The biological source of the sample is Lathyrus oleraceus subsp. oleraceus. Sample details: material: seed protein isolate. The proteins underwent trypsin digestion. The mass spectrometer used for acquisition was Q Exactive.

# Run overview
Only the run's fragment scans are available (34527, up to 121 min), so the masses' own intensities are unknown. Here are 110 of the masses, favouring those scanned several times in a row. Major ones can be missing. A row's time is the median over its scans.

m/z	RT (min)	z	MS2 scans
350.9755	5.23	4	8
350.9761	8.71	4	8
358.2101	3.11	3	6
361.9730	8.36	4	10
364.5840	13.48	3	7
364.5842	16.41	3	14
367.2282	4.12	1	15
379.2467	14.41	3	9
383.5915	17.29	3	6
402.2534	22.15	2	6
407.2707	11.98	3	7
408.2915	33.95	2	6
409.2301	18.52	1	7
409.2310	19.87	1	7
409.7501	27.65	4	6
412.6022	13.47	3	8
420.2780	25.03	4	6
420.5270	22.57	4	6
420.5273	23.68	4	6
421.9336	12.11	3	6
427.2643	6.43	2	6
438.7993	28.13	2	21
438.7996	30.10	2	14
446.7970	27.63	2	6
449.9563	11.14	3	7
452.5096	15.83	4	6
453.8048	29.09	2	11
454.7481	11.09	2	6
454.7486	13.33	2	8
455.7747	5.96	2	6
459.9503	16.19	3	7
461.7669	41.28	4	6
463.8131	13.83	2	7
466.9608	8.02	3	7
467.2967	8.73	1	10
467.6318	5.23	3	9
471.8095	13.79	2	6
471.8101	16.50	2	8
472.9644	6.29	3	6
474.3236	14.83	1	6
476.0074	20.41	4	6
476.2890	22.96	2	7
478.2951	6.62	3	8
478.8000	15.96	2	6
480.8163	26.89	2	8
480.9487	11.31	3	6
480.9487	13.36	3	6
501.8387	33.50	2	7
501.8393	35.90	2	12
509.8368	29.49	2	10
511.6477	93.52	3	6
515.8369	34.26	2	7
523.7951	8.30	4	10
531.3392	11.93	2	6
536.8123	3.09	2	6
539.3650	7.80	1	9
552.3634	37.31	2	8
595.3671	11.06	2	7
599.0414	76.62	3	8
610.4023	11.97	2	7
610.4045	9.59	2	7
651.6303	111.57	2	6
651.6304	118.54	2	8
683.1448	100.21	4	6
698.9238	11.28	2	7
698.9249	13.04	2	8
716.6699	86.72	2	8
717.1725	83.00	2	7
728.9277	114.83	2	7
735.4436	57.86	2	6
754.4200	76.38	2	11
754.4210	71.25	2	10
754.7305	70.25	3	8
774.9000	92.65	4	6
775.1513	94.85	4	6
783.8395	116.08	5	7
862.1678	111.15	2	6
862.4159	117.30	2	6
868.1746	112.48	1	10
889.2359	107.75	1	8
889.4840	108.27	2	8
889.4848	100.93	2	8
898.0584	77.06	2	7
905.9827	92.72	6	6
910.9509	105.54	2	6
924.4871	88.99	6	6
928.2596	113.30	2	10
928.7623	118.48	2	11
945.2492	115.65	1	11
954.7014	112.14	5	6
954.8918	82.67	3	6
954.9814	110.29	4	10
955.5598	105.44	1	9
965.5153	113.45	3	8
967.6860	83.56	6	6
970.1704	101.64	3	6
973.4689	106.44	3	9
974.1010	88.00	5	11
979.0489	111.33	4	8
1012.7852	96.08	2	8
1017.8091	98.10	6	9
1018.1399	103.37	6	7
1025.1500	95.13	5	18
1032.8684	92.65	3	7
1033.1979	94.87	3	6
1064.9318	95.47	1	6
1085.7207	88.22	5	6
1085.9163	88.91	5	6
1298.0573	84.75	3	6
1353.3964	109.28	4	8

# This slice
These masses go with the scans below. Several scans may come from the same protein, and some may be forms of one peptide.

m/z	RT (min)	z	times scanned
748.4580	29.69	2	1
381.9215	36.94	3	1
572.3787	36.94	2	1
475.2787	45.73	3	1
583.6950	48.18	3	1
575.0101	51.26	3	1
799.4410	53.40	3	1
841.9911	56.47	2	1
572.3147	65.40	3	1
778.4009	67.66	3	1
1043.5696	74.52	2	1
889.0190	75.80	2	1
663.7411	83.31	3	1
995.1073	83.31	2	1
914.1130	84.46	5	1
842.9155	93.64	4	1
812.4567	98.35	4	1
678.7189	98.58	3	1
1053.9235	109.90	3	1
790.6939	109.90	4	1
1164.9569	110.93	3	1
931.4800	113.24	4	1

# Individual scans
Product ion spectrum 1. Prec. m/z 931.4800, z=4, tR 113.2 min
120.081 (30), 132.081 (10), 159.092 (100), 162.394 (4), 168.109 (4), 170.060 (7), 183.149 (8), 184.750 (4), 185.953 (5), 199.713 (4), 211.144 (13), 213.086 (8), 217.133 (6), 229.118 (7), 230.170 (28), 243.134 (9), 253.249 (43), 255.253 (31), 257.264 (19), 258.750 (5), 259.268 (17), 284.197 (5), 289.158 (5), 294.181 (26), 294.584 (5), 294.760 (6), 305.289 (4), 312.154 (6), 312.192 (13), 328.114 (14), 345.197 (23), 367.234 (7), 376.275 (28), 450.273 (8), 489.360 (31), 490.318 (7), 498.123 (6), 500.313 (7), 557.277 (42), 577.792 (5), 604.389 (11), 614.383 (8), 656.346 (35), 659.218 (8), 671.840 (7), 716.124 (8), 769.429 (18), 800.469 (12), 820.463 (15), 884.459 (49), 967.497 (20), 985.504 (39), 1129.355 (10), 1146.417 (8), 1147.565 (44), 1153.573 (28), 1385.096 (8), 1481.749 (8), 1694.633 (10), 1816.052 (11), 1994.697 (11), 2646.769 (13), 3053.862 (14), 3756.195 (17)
Rank 1: [+229.1629]-DPDVLDTWFSSGLFPLTVLGWPDDSEDLK[+229.1629] - probable
Peak identities: 120.081 immonium F, 159.092 immonium W, 183.149 internal-PL-CO, 211.144 internal-PL, 213.086 internal-PD, 229.118 internal-LD, 230.170 cleaved tag, 294.181 y3-NH3 2+, 312.154 internal-PDV, 312.192 internal-PLT, 328.114 internal-PDD, 345.197 b1, 376.275 y1, 489.360 y2, 557.277 b3, 604.389 y3, 656.346 b4, 659.218 internal-PDDSED, 769.429 b5, 820.463 y5, 884.459 b6, 967.497 b7-H2O, 985.504 b7, 1147.565 y8, 1153.573 b8-H2O

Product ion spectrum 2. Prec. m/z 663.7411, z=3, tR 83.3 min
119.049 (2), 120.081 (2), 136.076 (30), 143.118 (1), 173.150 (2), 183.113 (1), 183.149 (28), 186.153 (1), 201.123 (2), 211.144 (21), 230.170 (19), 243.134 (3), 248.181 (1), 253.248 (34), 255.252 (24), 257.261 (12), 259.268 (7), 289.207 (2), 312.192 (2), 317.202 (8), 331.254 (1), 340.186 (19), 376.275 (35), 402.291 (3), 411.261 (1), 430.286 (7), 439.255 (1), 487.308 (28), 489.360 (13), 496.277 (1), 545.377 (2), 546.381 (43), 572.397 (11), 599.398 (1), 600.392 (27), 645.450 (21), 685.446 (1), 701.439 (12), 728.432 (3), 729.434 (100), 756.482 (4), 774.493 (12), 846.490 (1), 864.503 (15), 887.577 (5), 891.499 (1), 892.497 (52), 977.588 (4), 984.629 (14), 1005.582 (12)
Rank 1: [+229.1629]-SLGIEYIPLEVGIK[+229.1629] - confident
Peak identities: 136.076 immonium Y, 183.149 internal-IP-CO, 211.144 internal-IP, 230.170 cleaved tag, 243.134 internal-IE, 289.207 a1, 317.202 b1, 340.186 internal-PLE, 376.275 y1, 402.291 a2, 430.286 b2, 439.255 internal-PLEV, 487.308 b3, 489.360 y2, 496.277 internal-PLEVG, 546.381 y3, 572.397 a4, 600.392 b4, 645.450 y4, 701.439 a5, 729.434 b5, 756.482 y5-H2O, 774.493 y5, 864.503 a6, 887.577 y6, 892.497 b6, 977.588 a7, 984.629 y7, 1005.582 b7

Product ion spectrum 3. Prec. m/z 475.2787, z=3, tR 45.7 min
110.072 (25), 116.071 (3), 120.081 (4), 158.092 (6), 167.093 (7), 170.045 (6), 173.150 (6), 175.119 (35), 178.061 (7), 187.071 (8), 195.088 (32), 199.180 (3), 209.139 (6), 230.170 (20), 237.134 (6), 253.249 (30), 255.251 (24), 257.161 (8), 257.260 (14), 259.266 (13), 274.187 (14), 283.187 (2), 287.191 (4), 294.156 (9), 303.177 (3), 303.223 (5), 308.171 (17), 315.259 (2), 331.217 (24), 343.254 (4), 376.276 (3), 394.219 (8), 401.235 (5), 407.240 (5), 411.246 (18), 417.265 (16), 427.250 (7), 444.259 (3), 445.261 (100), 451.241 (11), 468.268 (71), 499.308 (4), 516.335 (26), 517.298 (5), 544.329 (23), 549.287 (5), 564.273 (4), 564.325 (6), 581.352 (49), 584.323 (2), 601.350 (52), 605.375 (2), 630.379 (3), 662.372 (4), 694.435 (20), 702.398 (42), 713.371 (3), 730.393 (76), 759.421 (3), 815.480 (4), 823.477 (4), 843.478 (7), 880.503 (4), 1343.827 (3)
Rank 1: [+229.1629]-TNVGELLGHVR - confident
Peak identities: 110.072 immonium H, 158.092 y1-NH3, 167.093 internal-GH-CO, 175.119 y1, 187.071 internal-GE, 195.088 internal-GH, 209.139 internal-HV-CO, 230.170 cleaved tag, 237.134 internal-HV, 257.161 y2-NH3, 274.187 y2, 294.156 internal-GHV, 303.223 a1, 308.171 internal-LGH, 331.217 b1, 394.219 y3-NH3, 407.240 internal-LGHV, 411.246 y3, 417.265 a2, 427.250 b2-H2O, 445.261 b2, 451.241 y4-NH3, 468.268 y4, 516.335 a3, 544.329 b3, 564.325 y5-NH3, 581.352 y5, 584.323 b4-NH3, 601.350 b4, 694.435 y6, 702.398 a5, 713.371 b5-NH3, 730.393 b5, 815.480 a6, 823.477 y7, 843.478 b6, 880.503 y8

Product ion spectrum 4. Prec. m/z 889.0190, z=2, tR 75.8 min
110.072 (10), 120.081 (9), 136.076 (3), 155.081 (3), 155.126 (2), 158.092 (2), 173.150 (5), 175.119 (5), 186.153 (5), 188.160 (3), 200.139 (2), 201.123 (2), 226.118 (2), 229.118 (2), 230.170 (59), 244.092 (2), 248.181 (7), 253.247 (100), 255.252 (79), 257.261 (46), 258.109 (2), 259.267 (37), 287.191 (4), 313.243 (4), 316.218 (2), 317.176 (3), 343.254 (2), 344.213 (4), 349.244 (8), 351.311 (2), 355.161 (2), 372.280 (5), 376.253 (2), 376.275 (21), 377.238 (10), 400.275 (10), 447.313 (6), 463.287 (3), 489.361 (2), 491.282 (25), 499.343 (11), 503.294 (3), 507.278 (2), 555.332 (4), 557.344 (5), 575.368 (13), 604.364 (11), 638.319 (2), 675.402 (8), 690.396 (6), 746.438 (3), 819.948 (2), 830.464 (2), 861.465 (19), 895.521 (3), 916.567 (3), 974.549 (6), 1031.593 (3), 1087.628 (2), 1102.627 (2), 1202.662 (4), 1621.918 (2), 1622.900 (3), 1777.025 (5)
Rank 1: [+229.1629]-FNIAADLIDQAK[+229.1629] - confident
Peak identities: 120.081 immonium F, 230.170 cleaved tag, 258.109 internal-AAD, 349.244 a1, 376.275 y1, 377.238 b1, 447.313 y2, 463.287 a2, 491.282 b2, 575.368 y3, 604.364 b3, 675.402 b4, 690.396 y4, 746.438 b5, 861.465 b6, 916.567 y6, 974.549 b7, 1031.593 y7, 1087.628 b8, 1102.627 y8, 1202.662 b9, 1777.025 precursor

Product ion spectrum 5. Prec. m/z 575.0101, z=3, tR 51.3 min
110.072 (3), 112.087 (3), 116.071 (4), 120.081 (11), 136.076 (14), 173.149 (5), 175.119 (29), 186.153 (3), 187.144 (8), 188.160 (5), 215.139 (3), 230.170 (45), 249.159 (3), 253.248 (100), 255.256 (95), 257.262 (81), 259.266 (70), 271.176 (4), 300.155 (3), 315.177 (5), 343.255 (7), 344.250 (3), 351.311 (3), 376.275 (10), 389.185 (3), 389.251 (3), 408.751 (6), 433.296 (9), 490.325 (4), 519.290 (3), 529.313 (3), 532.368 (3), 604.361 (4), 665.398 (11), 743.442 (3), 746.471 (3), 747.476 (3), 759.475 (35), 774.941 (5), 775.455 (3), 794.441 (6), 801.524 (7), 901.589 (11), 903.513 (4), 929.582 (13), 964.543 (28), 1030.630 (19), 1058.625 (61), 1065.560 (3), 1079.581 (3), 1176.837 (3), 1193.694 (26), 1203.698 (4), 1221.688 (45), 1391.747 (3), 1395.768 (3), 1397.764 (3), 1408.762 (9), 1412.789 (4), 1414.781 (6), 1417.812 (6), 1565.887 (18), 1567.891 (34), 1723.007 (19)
Rank 1: [+229.1629]-GK[+229.1629]DGLEYITLR - confident
Peak identities: 112.087 immonium R-NH3, 136.076 immonium Y, 175.119 y1, 230.170 cleaved tag, 271.176 y2-NH3, 300.155 internal-GLE, 389.251 y3, 408.751 b4 2+, 665.398 y5, 759.475 b3, 794.441 y6, 901.589 a5, 929.582 b5, 964.543 y8, 1030.630 a6, 1058.625 b6, 1079.581 y9, 1193.694 a7, 1221.688 b7, 1417.812 b9-H2O, 1723.007 precursor

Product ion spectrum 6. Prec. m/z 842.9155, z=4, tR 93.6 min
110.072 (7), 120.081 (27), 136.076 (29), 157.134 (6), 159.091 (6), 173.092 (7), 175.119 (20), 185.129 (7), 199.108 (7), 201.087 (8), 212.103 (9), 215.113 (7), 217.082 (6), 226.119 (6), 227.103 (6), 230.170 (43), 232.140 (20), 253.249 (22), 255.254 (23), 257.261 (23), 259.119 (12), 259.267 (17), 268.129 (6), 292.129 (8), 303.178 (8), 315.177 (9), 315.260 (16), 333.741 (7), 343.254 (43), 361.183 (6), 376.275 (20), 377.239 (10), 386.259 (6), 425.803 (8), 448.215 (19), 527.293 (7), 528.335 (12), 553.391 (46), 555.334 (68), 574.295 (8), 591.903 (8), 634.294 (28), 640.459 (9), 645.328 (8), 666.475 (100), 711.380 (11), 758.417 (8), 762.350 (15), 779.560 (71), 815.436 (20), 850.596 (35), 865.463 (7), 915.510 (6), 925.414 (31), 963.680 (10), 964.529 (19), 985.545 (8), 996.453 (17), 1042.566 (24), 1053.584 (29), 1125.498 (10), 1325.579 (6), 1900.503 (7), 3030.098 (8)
Rank 1: [+229.1629]-IPLILALSNPTSQSEC[+45.9877]TAEEAYQWSEGR - probable
Peak identities: 136.076 immonium Y, 157.134 internal-LA-CO, 159.091 immonium W, 173.092 internal-TA, 175.119 y1, 185.129 internal-LA, 199.108 internal-PT, 201.087 internal-AE, 212.103 internal-NP, 215.113 y2-NH3, 217.082 internal-SE, 230.170 cleaved tag, 232.140 y2, 292.129 internal-YQ, 315.260 a1, 343.254 b1, 361.183 y3, 448.215 y4, 553.391 b3, 634.294 y5, 666.475 b4, 762.350 y6, 779.560 b5, 850.596 b6, 925.414 y7, 963.680 b7, 996.453 y8, 1125.498 y9, 1325.579 y11

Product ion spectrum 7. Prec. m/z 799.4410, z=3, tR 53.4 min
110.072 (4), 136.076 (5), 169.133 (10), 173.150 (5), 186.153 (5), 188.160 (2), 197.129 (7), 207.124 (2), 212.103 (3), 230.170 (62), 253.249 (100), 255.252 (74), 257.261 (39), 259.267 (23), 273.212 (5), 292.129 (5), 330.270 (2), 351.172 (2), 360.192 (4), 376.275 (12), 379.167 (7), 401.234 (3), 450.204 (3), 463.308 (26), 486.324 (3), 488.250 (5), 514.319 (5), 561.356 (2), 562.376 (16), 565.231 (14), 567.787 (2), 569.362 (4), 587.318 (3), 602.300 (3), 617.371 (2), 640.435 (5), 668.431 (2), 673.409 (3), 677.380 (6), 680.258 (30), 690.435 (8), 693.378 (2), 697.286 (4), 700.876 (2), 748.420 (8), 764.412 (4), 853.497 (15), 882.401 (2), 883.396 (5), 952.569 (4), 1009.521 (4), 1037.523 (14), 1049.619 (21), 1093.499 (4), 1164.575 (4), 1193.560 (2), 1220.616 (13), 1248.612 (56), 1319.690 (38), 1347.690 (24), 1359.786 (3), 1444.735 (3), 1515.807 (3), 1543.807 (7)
Rank 1: [+229.1629]-C[+45.9877]ADDK[+229.1629]PNVPVYQVSK[+229.1629] - probable
Peak identities: 136.076 immonium Y, 230.170 cleaved tag, 351.172 a1, 360.192 internal-PVY, 376.275 y1, 379.167 b1, 450.204 b2, 463.308 y2, 488.250 internal-PVYQ, 562.376 y3, 565.231 b3, 567.787 b6 2+, 569.362 internal-K[+229.1629]PN, 587.318 internal-PVYQV, 668.431 internal-K[+229.1629]PNV, 673.409 y4-NH3, 680.258 b4, 690.435 y4, 853.497 y5, 952.569 y6, 1009.521 a5, 1037.523 b5, 1049.619 y7, 1220.616 a7, 1248.612 b7, 1319.690 a8, 1347.690 b8, 1359.786 y10, 1444.735 b9, 1515.807 a10, 1543.807 b10

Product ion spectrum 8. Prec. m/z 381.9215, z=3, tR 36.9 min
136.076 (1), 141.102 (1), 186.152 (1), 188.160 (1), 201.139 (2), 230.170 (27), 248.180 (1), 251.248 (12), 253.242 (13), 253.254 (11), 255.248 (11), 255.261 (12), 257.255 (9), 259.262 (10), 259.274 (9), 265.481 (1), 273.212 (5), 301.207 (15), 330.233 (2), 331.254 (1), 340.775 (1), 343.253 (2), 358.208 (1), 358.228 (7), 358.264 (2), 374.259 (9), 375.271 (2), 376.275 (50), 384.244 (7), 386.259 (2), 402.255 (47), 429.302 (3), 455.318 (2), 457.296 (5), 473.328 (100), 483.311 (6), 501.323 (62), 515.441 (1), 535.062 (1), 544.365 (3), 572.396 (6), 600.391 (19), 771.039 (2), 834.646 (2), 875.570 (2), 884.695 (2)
Rank 1: [+229.1629]-ATVVAPK[+229.1629] - confident
Peak identities: 230.170 cleaved tag, 273.212 a1, 301.207 b1, 358.264 y1-H2O, 374.259 a2, 376.275 y1, 384.244 b2-H2O, 402.255 b2, 455.318 y2-H2O, 473.328 y2, 483.311 b3-H2O, 501.323 b3, 544.365 y3, 572.396 a4, 600.391 b4

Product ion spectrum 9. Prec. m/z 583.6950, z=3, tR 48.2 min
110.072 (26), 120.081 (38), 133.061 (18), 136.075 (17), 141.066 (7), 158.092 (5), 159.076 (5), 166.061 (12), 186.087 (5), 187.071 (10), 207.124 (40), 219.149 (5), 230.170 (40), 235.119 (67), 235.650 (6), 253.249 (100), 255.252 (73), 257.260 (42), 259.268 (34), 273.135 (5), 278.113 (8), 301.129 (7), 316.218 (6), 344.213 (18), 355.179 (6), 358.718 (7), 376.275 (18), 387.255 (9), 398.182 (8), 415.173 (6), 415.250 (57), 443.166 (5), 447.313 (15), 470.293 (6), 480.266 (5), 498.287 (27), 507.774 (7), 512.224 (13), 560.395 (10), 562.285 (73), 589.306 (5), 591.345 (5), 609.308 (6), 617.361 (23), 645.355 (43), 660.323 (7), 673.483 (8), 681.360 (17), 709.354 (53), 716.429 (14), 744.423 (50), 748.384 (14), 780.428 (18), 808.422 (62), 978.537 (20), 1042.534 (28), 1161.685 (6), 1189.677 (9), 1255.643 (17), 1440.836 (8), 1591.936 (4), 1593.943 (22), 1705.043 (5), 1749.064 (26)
Rank 1: [+229.1629]-SYERPTILIAK[+229.1629] - probable
Peak identities: 136.075 immonium Y, 230.170 cleaved tag, 376.275 y1, 447.313 y2, 480.266 b2, 560.395 y3, 609.308 b3, 673.483 y4, 748.384 b4-NH3, 1161.685 a8, 1189.677 b8, 1749.064 precursor

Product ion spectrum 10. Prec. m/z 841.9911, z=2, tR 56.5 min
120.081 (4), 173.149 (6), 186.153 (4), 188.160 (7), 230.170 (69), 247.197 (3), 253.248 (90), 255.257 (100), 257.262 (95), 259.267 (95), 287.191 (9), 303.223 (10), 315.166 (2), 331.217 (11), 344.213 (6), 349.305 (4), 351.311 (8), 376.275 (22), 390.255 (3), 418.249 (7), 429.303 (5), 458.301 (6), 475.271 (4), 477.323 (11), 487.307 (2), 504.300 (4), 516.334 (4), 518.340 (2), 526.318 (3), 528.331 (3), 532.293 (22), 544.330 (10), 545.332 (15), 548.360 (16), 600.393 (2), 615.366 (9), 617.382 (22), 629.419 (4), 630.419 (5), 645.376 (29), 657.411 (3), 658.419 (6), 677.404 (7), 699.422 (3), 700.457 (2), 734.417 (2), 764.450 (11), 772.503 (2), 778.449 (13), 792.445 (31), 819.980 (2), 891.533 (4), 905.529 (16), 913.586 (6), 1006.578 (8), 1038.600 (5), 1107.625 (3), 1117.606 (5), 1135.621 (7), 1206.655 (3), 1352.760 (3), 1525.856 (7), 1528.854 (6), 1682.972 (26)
Rank 1: [+229.1629]-TSGGLFLTEATK[+229.1629] - confident
Peak identities: 120.081 immonium F, 230.170 cleaved tag, 303.223 a1, 315.166 internal-SGGL, 331.217 b1, 376.275 y1, 390.255 a2, 418.249 b2, 475.271 b3, 477.323 y2, 504.300 a4, 532.293 b4, 548.360 y3, 617.382 a5, 645.376 b5, 677.404 y4, 764.450 a6, 778.449 y5, 792.445 b6, 891.533 y6, 905.529 b7, 1006.578 b8, 1038.600 y7, 1107.625 a9, 1117.606 b9-H2O, 1135.621 b9, 1206.655 b10, 1352.760 y11, 1682.972 precursor

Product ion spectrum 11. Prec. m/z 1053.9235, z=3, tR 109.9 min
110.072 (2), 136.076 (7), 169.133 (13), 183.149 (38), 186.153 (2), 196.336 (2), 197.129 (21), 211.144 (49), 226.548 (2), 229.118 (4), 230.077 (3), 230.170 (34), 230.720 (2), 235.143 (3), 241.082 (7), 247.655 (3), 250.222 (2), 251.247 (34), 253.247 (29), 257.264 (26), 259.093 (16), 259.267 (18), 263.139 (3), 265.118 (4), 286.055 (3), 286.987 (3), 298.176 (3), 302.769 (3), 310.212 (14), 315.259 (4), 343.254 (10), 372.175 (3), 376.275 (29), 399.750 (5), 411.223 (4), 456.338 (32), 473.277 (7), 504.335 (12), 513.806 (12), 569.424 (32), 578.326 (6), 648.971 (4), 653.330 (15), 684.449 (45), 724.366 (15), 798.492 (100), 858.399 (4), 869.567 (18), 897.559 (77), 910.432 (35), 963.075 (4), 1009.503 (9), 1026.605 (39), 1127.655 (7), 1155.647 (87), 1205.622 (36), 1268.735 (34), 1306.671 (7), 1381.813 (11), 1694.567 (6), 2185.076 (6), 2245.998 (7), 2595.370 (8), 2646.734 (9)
Rank 1: [+229.1629]-LLIDNVEELLPIVYTPVVGEAC[+45.9877]QK[+229.1629] - probable
Peak identities: 136.076 immonium Y, 169.133 internal-PV-CO, 183.149 internal-LP-CO, 197.129 internal-PV, 211.144 internal-LP, 229.118 internal-ID, 230.077 internal-DN, 230.170 cleaved tag, 235.143 internal-VY-CO, 241.082 internal-EE-H2O, 259.093 internal-EE, 263.139 internal-VY, 265.118 internal-YT, 298.176 internal-TPV, 310.212 internal-PIV, 315.259 a1, 343.254 b1, 372.175 internal-EEL, 376.275 y1, 456.338 b2, 473.277 internal-PIVY, 504.335 y2, 569.424 b3, 653.330 y3, 684.449 b4, 724.366 y4, 798.492 b5, 869.567 a6, 897.559 b6, 910.432 y6, 1009.503 y7, 1026.605 b7, 1127.655 a8, 1155.647 b8, 1205.622 y9, 1268.735 b9, 1306.671 y10, 1381.813 b10

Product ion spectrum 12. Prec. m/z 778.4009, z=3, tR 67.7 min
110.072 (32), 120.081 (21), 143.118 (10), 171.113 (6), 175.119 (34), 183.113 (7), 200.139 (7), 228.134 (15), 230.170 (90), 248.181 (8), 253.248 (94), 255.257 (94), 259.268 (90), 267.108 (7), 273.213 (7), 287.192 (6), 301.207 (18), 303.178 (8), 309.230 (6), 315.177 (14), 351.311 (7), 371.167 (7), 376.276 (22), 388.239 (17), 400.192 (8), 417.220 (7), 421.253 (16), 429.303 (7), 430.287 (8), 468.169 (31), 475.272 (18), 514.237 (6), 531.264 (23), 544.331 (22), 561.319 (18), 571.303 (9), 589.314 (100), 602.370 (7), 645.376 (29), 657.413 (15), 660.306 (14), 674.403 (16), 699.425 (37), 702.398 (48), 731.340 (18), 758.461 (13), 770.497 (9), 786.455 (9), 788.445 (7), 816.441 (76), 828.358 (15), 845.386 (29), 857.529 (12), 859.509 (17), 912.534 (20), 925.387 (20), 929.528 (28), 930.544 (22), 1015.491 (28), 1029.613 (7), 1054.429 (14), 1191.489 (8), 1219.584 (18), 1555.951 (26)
Rank 1: [+229.1629]-VTTNLTAVIHEAGLTDGC[+45.9877]SR - probable
Peak identities: 110.072 immonium H, 175.119 y1, 230.170 cleaved tag, 430.287 b2, 468.169 y4, 645.376 b4, 758.461 b5, 859.509 b6, 912.534 b7-H2O, 925.387 y9, 930.544 b7, 1029.613 b8, 1054.429 y10, 1191.489 y11

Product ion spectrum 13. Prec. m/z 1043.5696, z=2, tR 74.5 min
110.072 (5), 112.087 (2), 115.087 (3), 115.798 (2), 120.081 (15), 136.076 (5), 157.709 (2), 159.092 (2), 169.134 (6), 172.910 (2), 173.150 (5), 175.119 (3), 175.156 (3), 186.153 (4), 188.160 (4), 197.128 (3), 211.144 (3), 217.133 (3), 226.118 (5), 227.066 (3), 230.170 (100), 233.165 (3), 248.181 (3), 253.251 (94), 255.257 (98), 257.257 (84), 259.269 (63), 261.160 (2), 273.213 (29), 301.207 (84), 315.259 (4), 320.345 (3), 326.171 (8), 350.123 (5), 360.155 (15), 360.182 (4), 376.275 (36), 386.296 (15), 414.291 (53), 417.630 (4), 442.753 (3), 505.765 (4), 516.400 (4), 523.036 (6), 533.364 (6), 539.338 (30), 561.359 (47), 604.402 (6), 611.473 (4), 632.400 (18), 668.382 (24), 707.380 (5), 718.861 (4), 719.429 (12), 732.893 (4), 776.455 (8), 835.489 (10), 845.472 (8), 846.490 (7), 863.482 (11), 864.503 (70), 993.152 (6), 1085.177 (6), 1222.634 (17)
Rank 1: [+229.1629]-AIFASGSPFDPVEYK[+229.1629] - confident
Peak identities: 120.081 immonium F, 136.076 immonium Y, 169.134 internal-PV-CO, 197.128 internal-PV, 230.170 cleaved tag, 233.165 internal-IF-CO, 261.160 internal-IF, 273.213 a1, 301.207 b1, 326.171 internal-PVE, 360.155 internal-PFD, 376.275 y1, 386.296 a2, 414.291 b2, 533.364 a3, 539.338 y2, 561.359 b3, 604.402 a4, 632.400 b4, 668.382 y3, 718.861 y11-H2O 2+, 719.429 b5, 776.455 b6, 835.489 a7, 845.472 b7-H2O, 846.490 y5-H2O, 863.482 b7, 864.503 y5, 1222.634 b10

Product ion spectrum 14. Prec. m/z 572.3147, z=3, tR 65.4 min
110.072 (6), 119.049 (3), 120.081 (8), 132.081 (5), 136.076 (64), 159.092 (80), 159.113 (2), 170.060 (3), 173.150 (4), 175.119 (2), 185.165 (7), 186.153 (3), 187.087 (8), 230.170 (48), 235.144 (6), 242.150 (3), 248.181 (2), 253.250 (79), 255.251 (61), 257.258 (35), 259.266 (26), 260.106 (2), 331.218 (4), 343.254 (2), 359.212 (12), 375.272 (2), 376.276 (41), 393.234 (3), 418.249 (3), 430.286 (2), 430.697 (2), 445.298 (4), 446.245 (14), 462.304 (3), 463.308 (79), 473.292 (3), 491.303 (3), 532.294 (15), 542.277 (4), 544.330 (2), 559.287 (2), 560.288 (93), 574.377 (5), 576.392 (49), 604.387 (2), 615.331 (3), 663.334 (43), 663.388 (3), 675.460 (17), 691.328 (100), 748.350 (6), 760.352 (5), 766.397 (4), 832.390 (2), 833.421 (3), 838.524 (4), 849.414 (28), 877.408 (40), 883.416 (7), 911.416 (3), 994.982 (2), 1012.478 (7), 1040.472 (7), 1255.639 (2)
Rank 1: [+229.1629]-ESNMWYVLSK[+229.1629] - confident
Peak identities: 136.076 immonium Y, 159.092 immonium W, 230.170 cleaved tag, 331.218 a1, 359.212 b1, 376.276 y1, 418.249 a2, 445.298 y2-H2O, 446.245 b2, 463.308 y2, 532.294 a3, 542.277 b3-H2O, 560.288 b3, 576.392 y3, 663.334 a4, 675.460 y4, 691.328 b4, 838.524 y5, 849.414 a5, 877.408 b5, 1012.478 a6, 1040.472 b6

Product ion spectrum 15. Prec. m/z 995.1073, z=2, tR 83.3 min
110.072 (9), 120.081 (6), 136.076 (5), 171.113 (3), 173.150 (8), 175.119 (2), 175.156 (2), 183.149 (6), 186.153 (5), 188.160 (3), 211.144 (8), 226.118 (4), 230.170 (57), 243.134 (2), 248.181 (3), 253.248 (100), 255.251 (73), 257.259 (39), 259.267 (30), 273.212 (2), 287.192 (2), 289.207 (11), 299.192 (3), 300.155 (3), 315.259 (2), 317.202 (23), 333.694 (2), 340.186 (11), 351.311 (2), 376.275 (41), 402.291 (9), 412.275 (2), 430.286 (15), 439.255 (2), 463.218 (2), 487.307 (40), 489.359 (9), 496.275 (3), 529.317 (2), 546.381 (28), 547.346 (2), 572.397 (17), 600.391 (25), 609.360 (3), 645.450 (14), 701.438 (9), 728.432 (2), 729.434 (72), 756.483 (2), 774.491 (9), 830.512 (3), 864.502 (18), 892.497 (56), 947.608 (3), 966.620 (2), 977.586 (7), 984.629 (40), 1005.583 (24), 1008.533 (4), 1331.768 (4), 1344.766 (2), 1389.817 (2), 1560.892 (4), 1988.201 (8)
Same neutral mass as scan 2, at another charge and at about the same time. Recurring here: that scan's b6, b7, y1, y2, y3, y4, y5 and y7.
Rank 1: [+229.1629]-SLGIEYIPLEVGIK[+229.1629] - confident
Peak identities: 136.076 immonium Y, 171.113 internal-LG, 183.149 internal-IP-CO, 211.144 internal-IP, 230.170 cleaved tag, 243.134 internal-IE, 289.207 a1, 300.155 internal-GIE, 317.202 b1, 340.186 internal-PLE, 376.275 y1, 402.291 a2, 412.275 b2-H2O, 430.286 b2, 439.255 internal-PLEV, 463.218 internal-GIEY, 487.307 b3, 489.359 y2, 496.275 internal-PLEVG, 546.381 y3, 572.397 a4, 600.391 b4, 609.360 internal-PLEVGI, 645.450 y4, 701.438 a5, 729.434 b5, 756.483 y5-H2O, 774.491 y5, 864.502 a6, 892.497 b6, 966.620 y7-H2O, 977.586 a7, 984.629 y7, 1005.583 b7, 1344.766 b10, 1389.817 y10

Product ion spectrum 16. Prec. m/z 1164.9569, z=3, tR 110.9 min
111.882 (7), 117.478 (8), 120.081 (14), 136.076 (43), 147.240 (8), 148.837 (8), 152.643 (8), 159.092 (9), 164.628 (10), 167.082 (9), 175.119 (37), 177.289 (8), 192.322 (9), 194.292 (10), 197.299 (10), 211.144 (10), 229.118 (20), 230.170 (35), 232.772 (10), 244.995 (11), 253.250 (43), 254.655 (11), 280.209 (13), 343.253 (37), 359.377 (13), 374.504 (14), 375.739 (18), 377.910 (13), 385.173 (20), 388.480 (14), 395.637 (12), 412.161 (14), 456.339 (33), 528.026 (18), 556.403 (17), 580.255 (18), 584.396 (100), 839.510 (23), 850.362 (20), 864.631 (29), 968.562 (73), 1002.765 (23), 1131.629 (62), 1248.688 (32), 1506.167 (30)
Rank 1: [+229.1629]-ILQPSAEYLGSSLGVENWAVEIFTEEIIR - probable
Peak identities: 120.081 immonium F, 136.076 immonium Y, 159.092 immonium W, 175.119 y1, 229.118 internal-VE, 230.170 cleaved tag, 343.253 b1, 385.173 internal-PSAE, 456.339 b2, 556.403 a3, 584.396 b3, 839.510 b6, 968.562 b7, 1131.629 b8, 1248.688 y10

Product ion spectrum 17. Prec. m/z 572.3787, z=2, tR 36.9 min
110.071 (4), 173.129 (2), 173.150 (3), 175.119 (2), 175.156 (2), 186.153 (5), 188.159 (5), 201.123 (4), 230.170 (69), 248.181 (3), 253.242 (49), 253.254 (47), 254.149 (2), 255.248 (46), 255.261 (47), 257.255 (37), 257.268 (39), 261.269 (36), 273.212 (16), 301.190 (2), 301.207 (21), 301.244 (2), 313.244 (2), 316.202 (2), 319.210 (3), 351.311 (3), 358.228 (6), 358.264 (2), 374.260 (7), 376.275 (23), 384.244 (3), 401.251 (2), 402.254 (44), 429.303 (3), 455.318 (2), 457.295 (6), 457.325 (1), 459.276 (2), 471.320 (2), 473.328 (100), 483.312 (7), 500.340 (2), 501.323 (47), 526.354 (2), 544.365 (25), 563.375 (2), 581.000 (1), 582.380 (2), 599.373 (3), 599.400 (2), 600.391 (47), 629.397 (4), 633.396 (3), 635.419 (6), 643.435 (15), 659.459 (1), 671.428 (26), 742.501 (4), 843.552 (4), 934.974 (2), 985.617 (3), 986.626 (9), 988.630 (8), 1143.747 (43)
The same neutral mass as scan 8, in a different charge state and at about the same time. The peaks in common include scan 8's b1, b2, b3, b4, y1, y2 and y3.
Rank 1: [+229.1629]-ATVVAPK[+229.1629] - confident
Peak identities: 173.129 internal-TV-CO, 201.123 internal-TV, 230.170 cleaved tag, 273.212 a1, 301.207 b1, 358.264 y1-H2O, 374.260 a2, 376.275 y1, 384.244 b2-H2O, 402.254 b2, 455.318 y2-H2O, 473.328 y2, 483.312 b3-H2O, 501.323 b3, 526.354 y3-H2O, 544.365 y3, 563.375 precursor-H2O 2+, 582.380 b4-H2O, 600.391 b4, 643.435 y4, 671.428 b5, 742.501 y5, 843.552 y6, 1143.747 precursor

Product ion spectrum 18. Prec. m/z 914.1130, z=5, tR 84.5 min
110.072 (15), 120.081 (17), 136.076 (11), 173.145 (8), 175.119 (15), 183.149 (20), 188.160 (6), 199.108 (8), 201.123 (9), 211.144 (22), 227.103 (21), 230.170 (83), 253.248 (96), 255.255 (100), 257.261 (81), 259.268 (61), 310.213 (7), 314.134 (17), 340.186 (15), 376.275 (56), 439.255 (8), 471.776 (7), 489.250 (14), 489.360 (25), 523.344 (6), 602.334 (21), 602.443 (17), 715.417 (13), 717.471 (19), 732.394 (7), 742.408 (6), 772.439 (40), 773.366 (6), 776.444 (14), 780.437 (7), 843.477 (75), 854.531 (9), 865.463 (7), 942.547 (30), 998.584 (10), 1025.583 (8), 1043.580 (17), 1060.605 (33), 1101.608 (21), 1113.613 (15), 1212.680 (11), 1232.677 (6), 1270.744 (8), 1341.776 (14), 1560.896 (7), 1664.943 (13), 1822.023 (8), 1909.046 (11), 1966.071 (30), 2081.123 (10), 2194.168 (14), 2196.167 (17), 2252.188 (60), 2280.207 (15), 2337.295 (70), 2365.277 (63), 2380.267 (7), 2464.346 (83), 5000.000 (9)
Rank 1: [+229.1629]-APGGAPANVAVGISRLGGSSAFIGK[+229.1629]VGADEFGYMLADILK[+229.1629] picked at isotope +2 - possible
Peak identities: 120.081 immonium F, 136.076 immonium Y, 230.170 cleaved tag, 376.275 y1, 489.360 y2, 602.443 y3, 717.471 y4, 2337.295 b24

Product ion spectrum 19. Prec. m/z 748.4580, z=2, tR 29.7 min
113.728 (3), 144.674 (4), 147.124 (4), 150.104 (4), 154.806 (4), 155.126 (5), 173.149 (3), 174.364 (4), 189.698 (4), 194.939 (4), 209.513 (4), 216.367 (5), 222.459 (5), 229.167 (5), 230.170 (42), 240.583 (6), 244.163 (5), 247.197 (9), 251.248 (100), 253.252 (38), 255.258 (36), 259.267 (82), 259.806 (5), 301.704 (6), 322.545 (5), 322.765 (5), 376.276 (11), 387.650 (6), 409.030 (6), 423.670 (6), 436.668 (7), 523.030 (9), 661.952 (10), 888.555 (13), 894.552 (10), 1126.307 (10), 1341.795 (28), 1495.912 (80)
Rank 1: unassigned

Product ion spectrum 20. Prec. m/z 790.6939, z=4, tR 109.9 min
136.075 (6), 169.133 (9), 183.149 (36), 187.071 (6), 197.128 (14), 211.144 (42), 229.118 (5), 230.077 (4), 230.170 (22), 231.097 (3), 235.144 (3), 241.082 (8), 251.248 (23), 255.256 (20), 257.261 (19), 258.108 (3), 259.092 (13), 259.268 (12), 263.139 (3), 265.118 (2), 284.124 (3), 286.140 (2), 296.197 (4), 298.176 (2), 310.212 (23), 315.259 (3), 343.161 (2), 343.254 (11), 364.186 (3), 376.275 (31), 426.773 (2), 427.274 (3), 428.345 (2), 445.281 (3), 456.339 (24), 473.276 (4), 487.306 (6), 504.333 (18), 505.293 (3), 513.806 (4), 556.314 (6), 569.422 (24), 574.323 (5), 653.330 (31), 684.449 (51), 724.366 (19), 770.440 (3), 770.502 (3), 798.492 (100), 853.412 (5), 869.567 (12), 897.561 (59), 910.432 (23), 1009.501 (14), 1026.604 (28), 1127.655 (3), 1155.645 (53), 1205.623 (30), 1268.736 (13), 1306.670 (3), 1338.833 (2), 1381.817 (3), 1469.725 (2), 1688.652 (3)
The same neutral mass as scan 11, at another charge and at about the same time. The peaks in common include that scan's y1, y2, y3, y4, y6, y7, y9 and y10.
Rank 1: [+229.1629]-LLIDNVEELLPIVYTPVVGEAC[+45.9877]QK[+229.1629] - probable
Peak identities: 136.075 immonium Y, 169.133 internal-PV-CO, 183.149 internal-LP-CO, 187.071 internal-GE, 197.128 internal-PV, 211.144 internal-LP, 229.118 internal-ID, 230.077 internal-DN, 230.170 cleaved tag, 231.097 internal-EE-CO, 235.144 internal-VY-CO, 241.082 internal-EE-H2O, 258.108 internal-GEA, 259.092 internal-EE, 263.139 internal-VY, 265.118 internal-YT, 286.140 internal-VGE, 296.197 internal-PVV, 298.176 internal-TPV, 310.212 internal-PIV, 315.259 a1, 343.161 internal-IDN, 343.254 b1, 364.186 internal-VYT, 376.275 y1, 428.345 a2, 456.339 b2, 473.276 internal-PIVY, 487.306 y2-NH3, 504.333 y2, 569.422 b3, 574.323 internal-PIVYT, 653.330 y3, 684.449 b4, 724.366 y4, 770.502 a5, 798.492 b5, 853.412 y5, 869.567 a6, 897.561 b6, 910.432 y6, 1009.501 y7, 1026.604 b7, 1127.655 a8, 1155.645 b8, 1205.623 y9, 1268.736 b9, 1306.670 y10, 1381.817 b10, 1469.725 y11

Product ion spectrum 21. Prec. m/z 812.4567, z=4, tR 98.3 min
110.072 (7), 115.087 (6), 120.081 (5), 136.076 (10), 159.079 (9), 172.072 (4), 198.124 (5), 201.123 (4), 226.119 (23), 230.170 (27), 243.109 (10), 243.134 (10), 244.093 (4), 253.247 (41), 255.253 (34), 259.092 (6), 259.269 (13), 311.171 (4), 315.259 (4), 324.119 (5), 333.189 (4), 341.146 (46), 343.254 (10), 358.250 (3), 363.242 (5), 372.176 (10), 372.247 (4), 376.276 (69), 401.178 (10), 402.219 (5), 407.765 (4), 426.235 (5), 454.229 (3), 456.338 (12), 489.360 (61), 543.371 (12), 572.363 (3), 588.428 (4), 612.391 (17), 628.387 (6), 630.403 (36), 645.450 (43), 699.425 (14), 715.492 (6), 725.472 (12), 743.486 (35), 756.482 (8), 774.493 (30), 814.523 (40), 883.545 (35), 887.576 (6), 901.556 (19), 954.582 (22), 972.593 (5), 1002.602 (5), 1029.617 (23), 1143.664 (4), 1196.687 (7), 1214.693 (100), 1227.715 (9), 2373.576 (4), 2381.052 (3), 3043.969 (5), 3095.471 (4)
Rank 1: [+229.1629]-ILSSIASAGNAIEELYGTPQDIEGVIK[+229.1629] - confident
Peak identities: 136.076 immonium Y, 172.072 internal-GN, 198.124 internal-PQ-CO, 201.123 internal-LS, 226.119 internal-PQ, 230.170 cleaved tag, 243.109 internal-AGN, 243.134 internal-IE, 244.093 internal-QD, 259.092 internal-EE, 315.259 a1, 341.146 internal-PQD, 343.254 b1, 372.176 internal-IEE, 376.276 y1, 454.229 internal-PQDI, 456.338 b2, 489.360 y2, 543.371 b3, 588.428 y3, 612.391 b4-H2O, 630.403 b4, 645.450 y4, 715.492 a5, 725.472 b5-H2O, 743.486 b5, 756.482 y5-H2O, 774.493 y5, 814.523 b6, 883.545 b7-H2O, 887.576 y6, 901.556 b7, 954.582 b8-H2O, 972.593 b8, 1002.602 y7, 1029.617 b9, 1143.664 b10, 1196.687 b11-H2O, 1214.693 b11, 1227.715 y9

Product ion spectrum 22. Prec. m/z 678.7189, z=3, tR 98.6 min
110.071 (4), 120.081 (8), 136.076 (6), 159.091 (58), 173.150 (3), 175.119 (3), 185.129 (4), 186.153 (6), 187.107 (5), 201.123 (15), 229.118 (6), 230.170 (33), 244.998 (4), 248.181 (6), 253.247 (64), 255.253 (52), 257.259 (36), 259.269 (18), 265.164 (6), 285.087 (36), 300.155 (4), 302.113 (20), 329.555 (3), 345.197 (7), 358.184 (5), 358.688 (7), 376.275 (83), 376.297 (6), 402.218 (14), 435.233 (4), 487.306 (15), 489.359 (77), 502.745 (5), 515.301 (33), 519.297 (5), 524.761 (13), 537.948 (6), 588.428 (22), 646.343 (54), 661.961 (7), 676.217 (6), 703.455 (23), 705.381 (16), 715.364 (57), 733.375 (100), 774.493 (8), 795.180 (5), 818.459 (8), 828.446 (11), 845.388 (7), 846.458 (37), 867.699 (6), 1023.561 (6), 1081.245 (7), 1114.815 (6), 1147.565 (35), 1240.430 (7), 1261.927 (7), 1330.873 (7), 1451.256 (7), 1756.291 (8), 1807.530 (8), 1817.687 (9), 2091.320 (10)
Rank 1: [+229.1629]-DGIMSIWDLADVIK[+229.1629] - confident
Peak identities: 159.091 immonium W, 185.129 internal-LA, 201.123 internal-SI, 229.118 internal-DL, 230.170 cleaved tag, 300.155 internal-DLA, 302.113 internal-WD, 345.197 b1, 376.275 y1, 402.218 b2, 487.306 a3, 489.359 y2, 515.301 b3, 588.428 y3, 646.343 b4, 703.455 y4, 705.381 a5, 715.364 b5-H2O, 733.375 b5, 774.493 y5, 818.459 a6, 828.446 b6-H2O, 846.458 b6, 1147.565 b8

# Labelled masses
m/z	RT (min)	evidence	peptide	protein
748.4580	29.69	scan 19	unknown	-
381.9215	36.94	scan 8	[+229.1629]-ATVVAPK[+229.1629]	20 kDa chaperonin, chloroplastic (A0A9D5GY82)
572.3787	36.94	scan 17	[+229.1629]-ATVVAPK[+229.1629]	20 kDa chaperonin, chloroplastic (A0A9D5GY82)
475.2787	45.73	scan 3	[+229.1629]-TNVGELLGHVR	glutamine--tRNA ligase (A0A9D4WII4)
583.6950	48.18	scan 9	[+229.1629]-SYERPTILIAK[+229.1629]	Alpha-glucan water dikinase 1 (A0A9D4XFA3)
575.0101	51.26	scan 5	[+229.1629]-GK[+229.1629]DGLEYITLR	20 kDa chaperonin, chloroplastic (A0A9D5GY82)
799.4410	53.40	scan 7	[+229.1629]-C[+45.9877]ADDK[+229.1629]PNVPVYQVSK[+229.1629]	NAD-dependent epimerase/dehydratase domain-containing protein (A0A9D5B967)
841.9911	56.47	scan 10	[+229.1629]-TSGGLFLTEATK[+229.1629]	20 kDa chaperonin, chloroplastic (A0A9D5GY82)
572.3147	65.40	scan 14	[+229.1629]-ESNMWYVLSK[+229.1629]	NAD-dependent epimerase/dehydratase domain-containing protein (A0A9D5B967)
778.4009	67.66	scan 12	[+229.1629]-VTTNLTAVIHEAGLTDGC[+45.9877]SR	glutamine--tRNA ligase (A0A9D4WII4)
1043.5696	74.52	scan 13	[+229.1629]-AIFASGSPFDPVEYK[+229.1629]	Malic enzyme (A0A9D4ZTM9)
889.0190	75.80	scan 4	[+229.1629]-FNIAADLIDQAK[+229.1629]	Alpha-glucan water dikinase 1 (A0A9D4XFA3)
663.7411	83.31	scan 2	[+229.1629]-SLGIEYIPLEVGIK[+229.1629]	NAD-dependent epimerase/dehydratase domain-containing protein (A0A9D5B967)
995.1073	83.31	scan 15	[+229.1629]-SLGIEYIPLEVGIK[+229.1629]	NAD-dependent epimerase/dehydratase domain-containing protein (A0A9D5B967)
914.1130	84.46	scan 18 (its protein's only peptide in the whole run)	[+229.1629]-APGGAPANVAVGISRLGGSSAFIGK[+229.1629]VGADEFGYMLADILK[+229.1629] picked at isotope +2 (uncertain)	fructokinase (A0A9D4WEG1), if the peptide is right (rests on one peptide)
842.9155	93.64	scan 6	[+229.1629]-IPLILALSNPTSQSEC[+45.9877]TAEEAYQWSEGR	Malic enzyme (A0A9D4ZTM9)
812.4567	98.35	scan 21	[+229.1629]-ILSSIASAGNAIEELYGTPQDIEGVIK[+229.1629]	Alpha-glucan water dikinase 1 (A0A9D4XFA3)
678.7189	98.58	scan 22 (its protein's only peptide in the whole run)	[+229.1629]-DGIMSIWDLADVIK[+229.1629]	fructokinase (A0A9D4WEG1) (rests on one peptide)
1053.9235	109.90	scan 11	[+229.1629]-LLIDNVEELLPIVYTPVVGEAC[+45.9877]QK[+229.1629]	Malic enzyme (A0A9D4ZTM9)
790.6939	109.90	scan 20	[+229.1629]-LLIDNVEELLPIVYTPVVGEAC[+45.9877]QK[+229.1629]	Malic enzyme (A0A9D4ZTM9)
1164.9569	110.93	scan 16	[+229.1629]-ILQPSAEYLGSSLGVENWAVEIFTEEIIR	Alpha-glucan water dikinase 1 (A0A9D4XFA3)
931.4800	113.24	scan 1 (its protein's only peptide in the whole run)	[+229.1629]-DPDVLDTWFSSGLFPLTVLGWPDDSEDLK[+229.1629]	Valine--tRNA ligase, mitochondrial (A0A9D4WEE0) (rests on one peptide)

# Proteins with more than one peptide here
- Scans 2, 7, 14 and 15: 3 peptides of NAD-dependent epimerase/dehydratase domain-containing protein (KIW84_010005, A0A9D5B967). These scans cover residues 159-168, 279-293 and 298-311 of its 325 residues.
- Scans 3 and 12: 2 peptides of glutamine--tRNA ligase (KIW84_066056, A0A9D4WII4). These scans cover residues 36-55 and 151-161 of its 794 residues.
- Scans 4, 9, 16 and 21: 4 peptides of Alpha-glucan water dikinase 1 (KIW84_043385, A0A9D4XFA3). These scans cover residues 595-606, 967-995, 1047-1057 and 1441-1467 of its 1480 residues.
- Scans 5, 8, 10 and 17: 3 peptides of 20 kDa chaperonin, chloroplastic (KIW84_013778, A0A9D5GY82). These scans cover residues 53-59, 179-190 and 235-245 of its 254 residues.
- Scans 6, 11, 13 and 20: 3 peptides of Malic enzyme (KIW84_070459, A0A9D4ZTM9). These scans cover residues 154-177 and 467-509 of its 619 residues.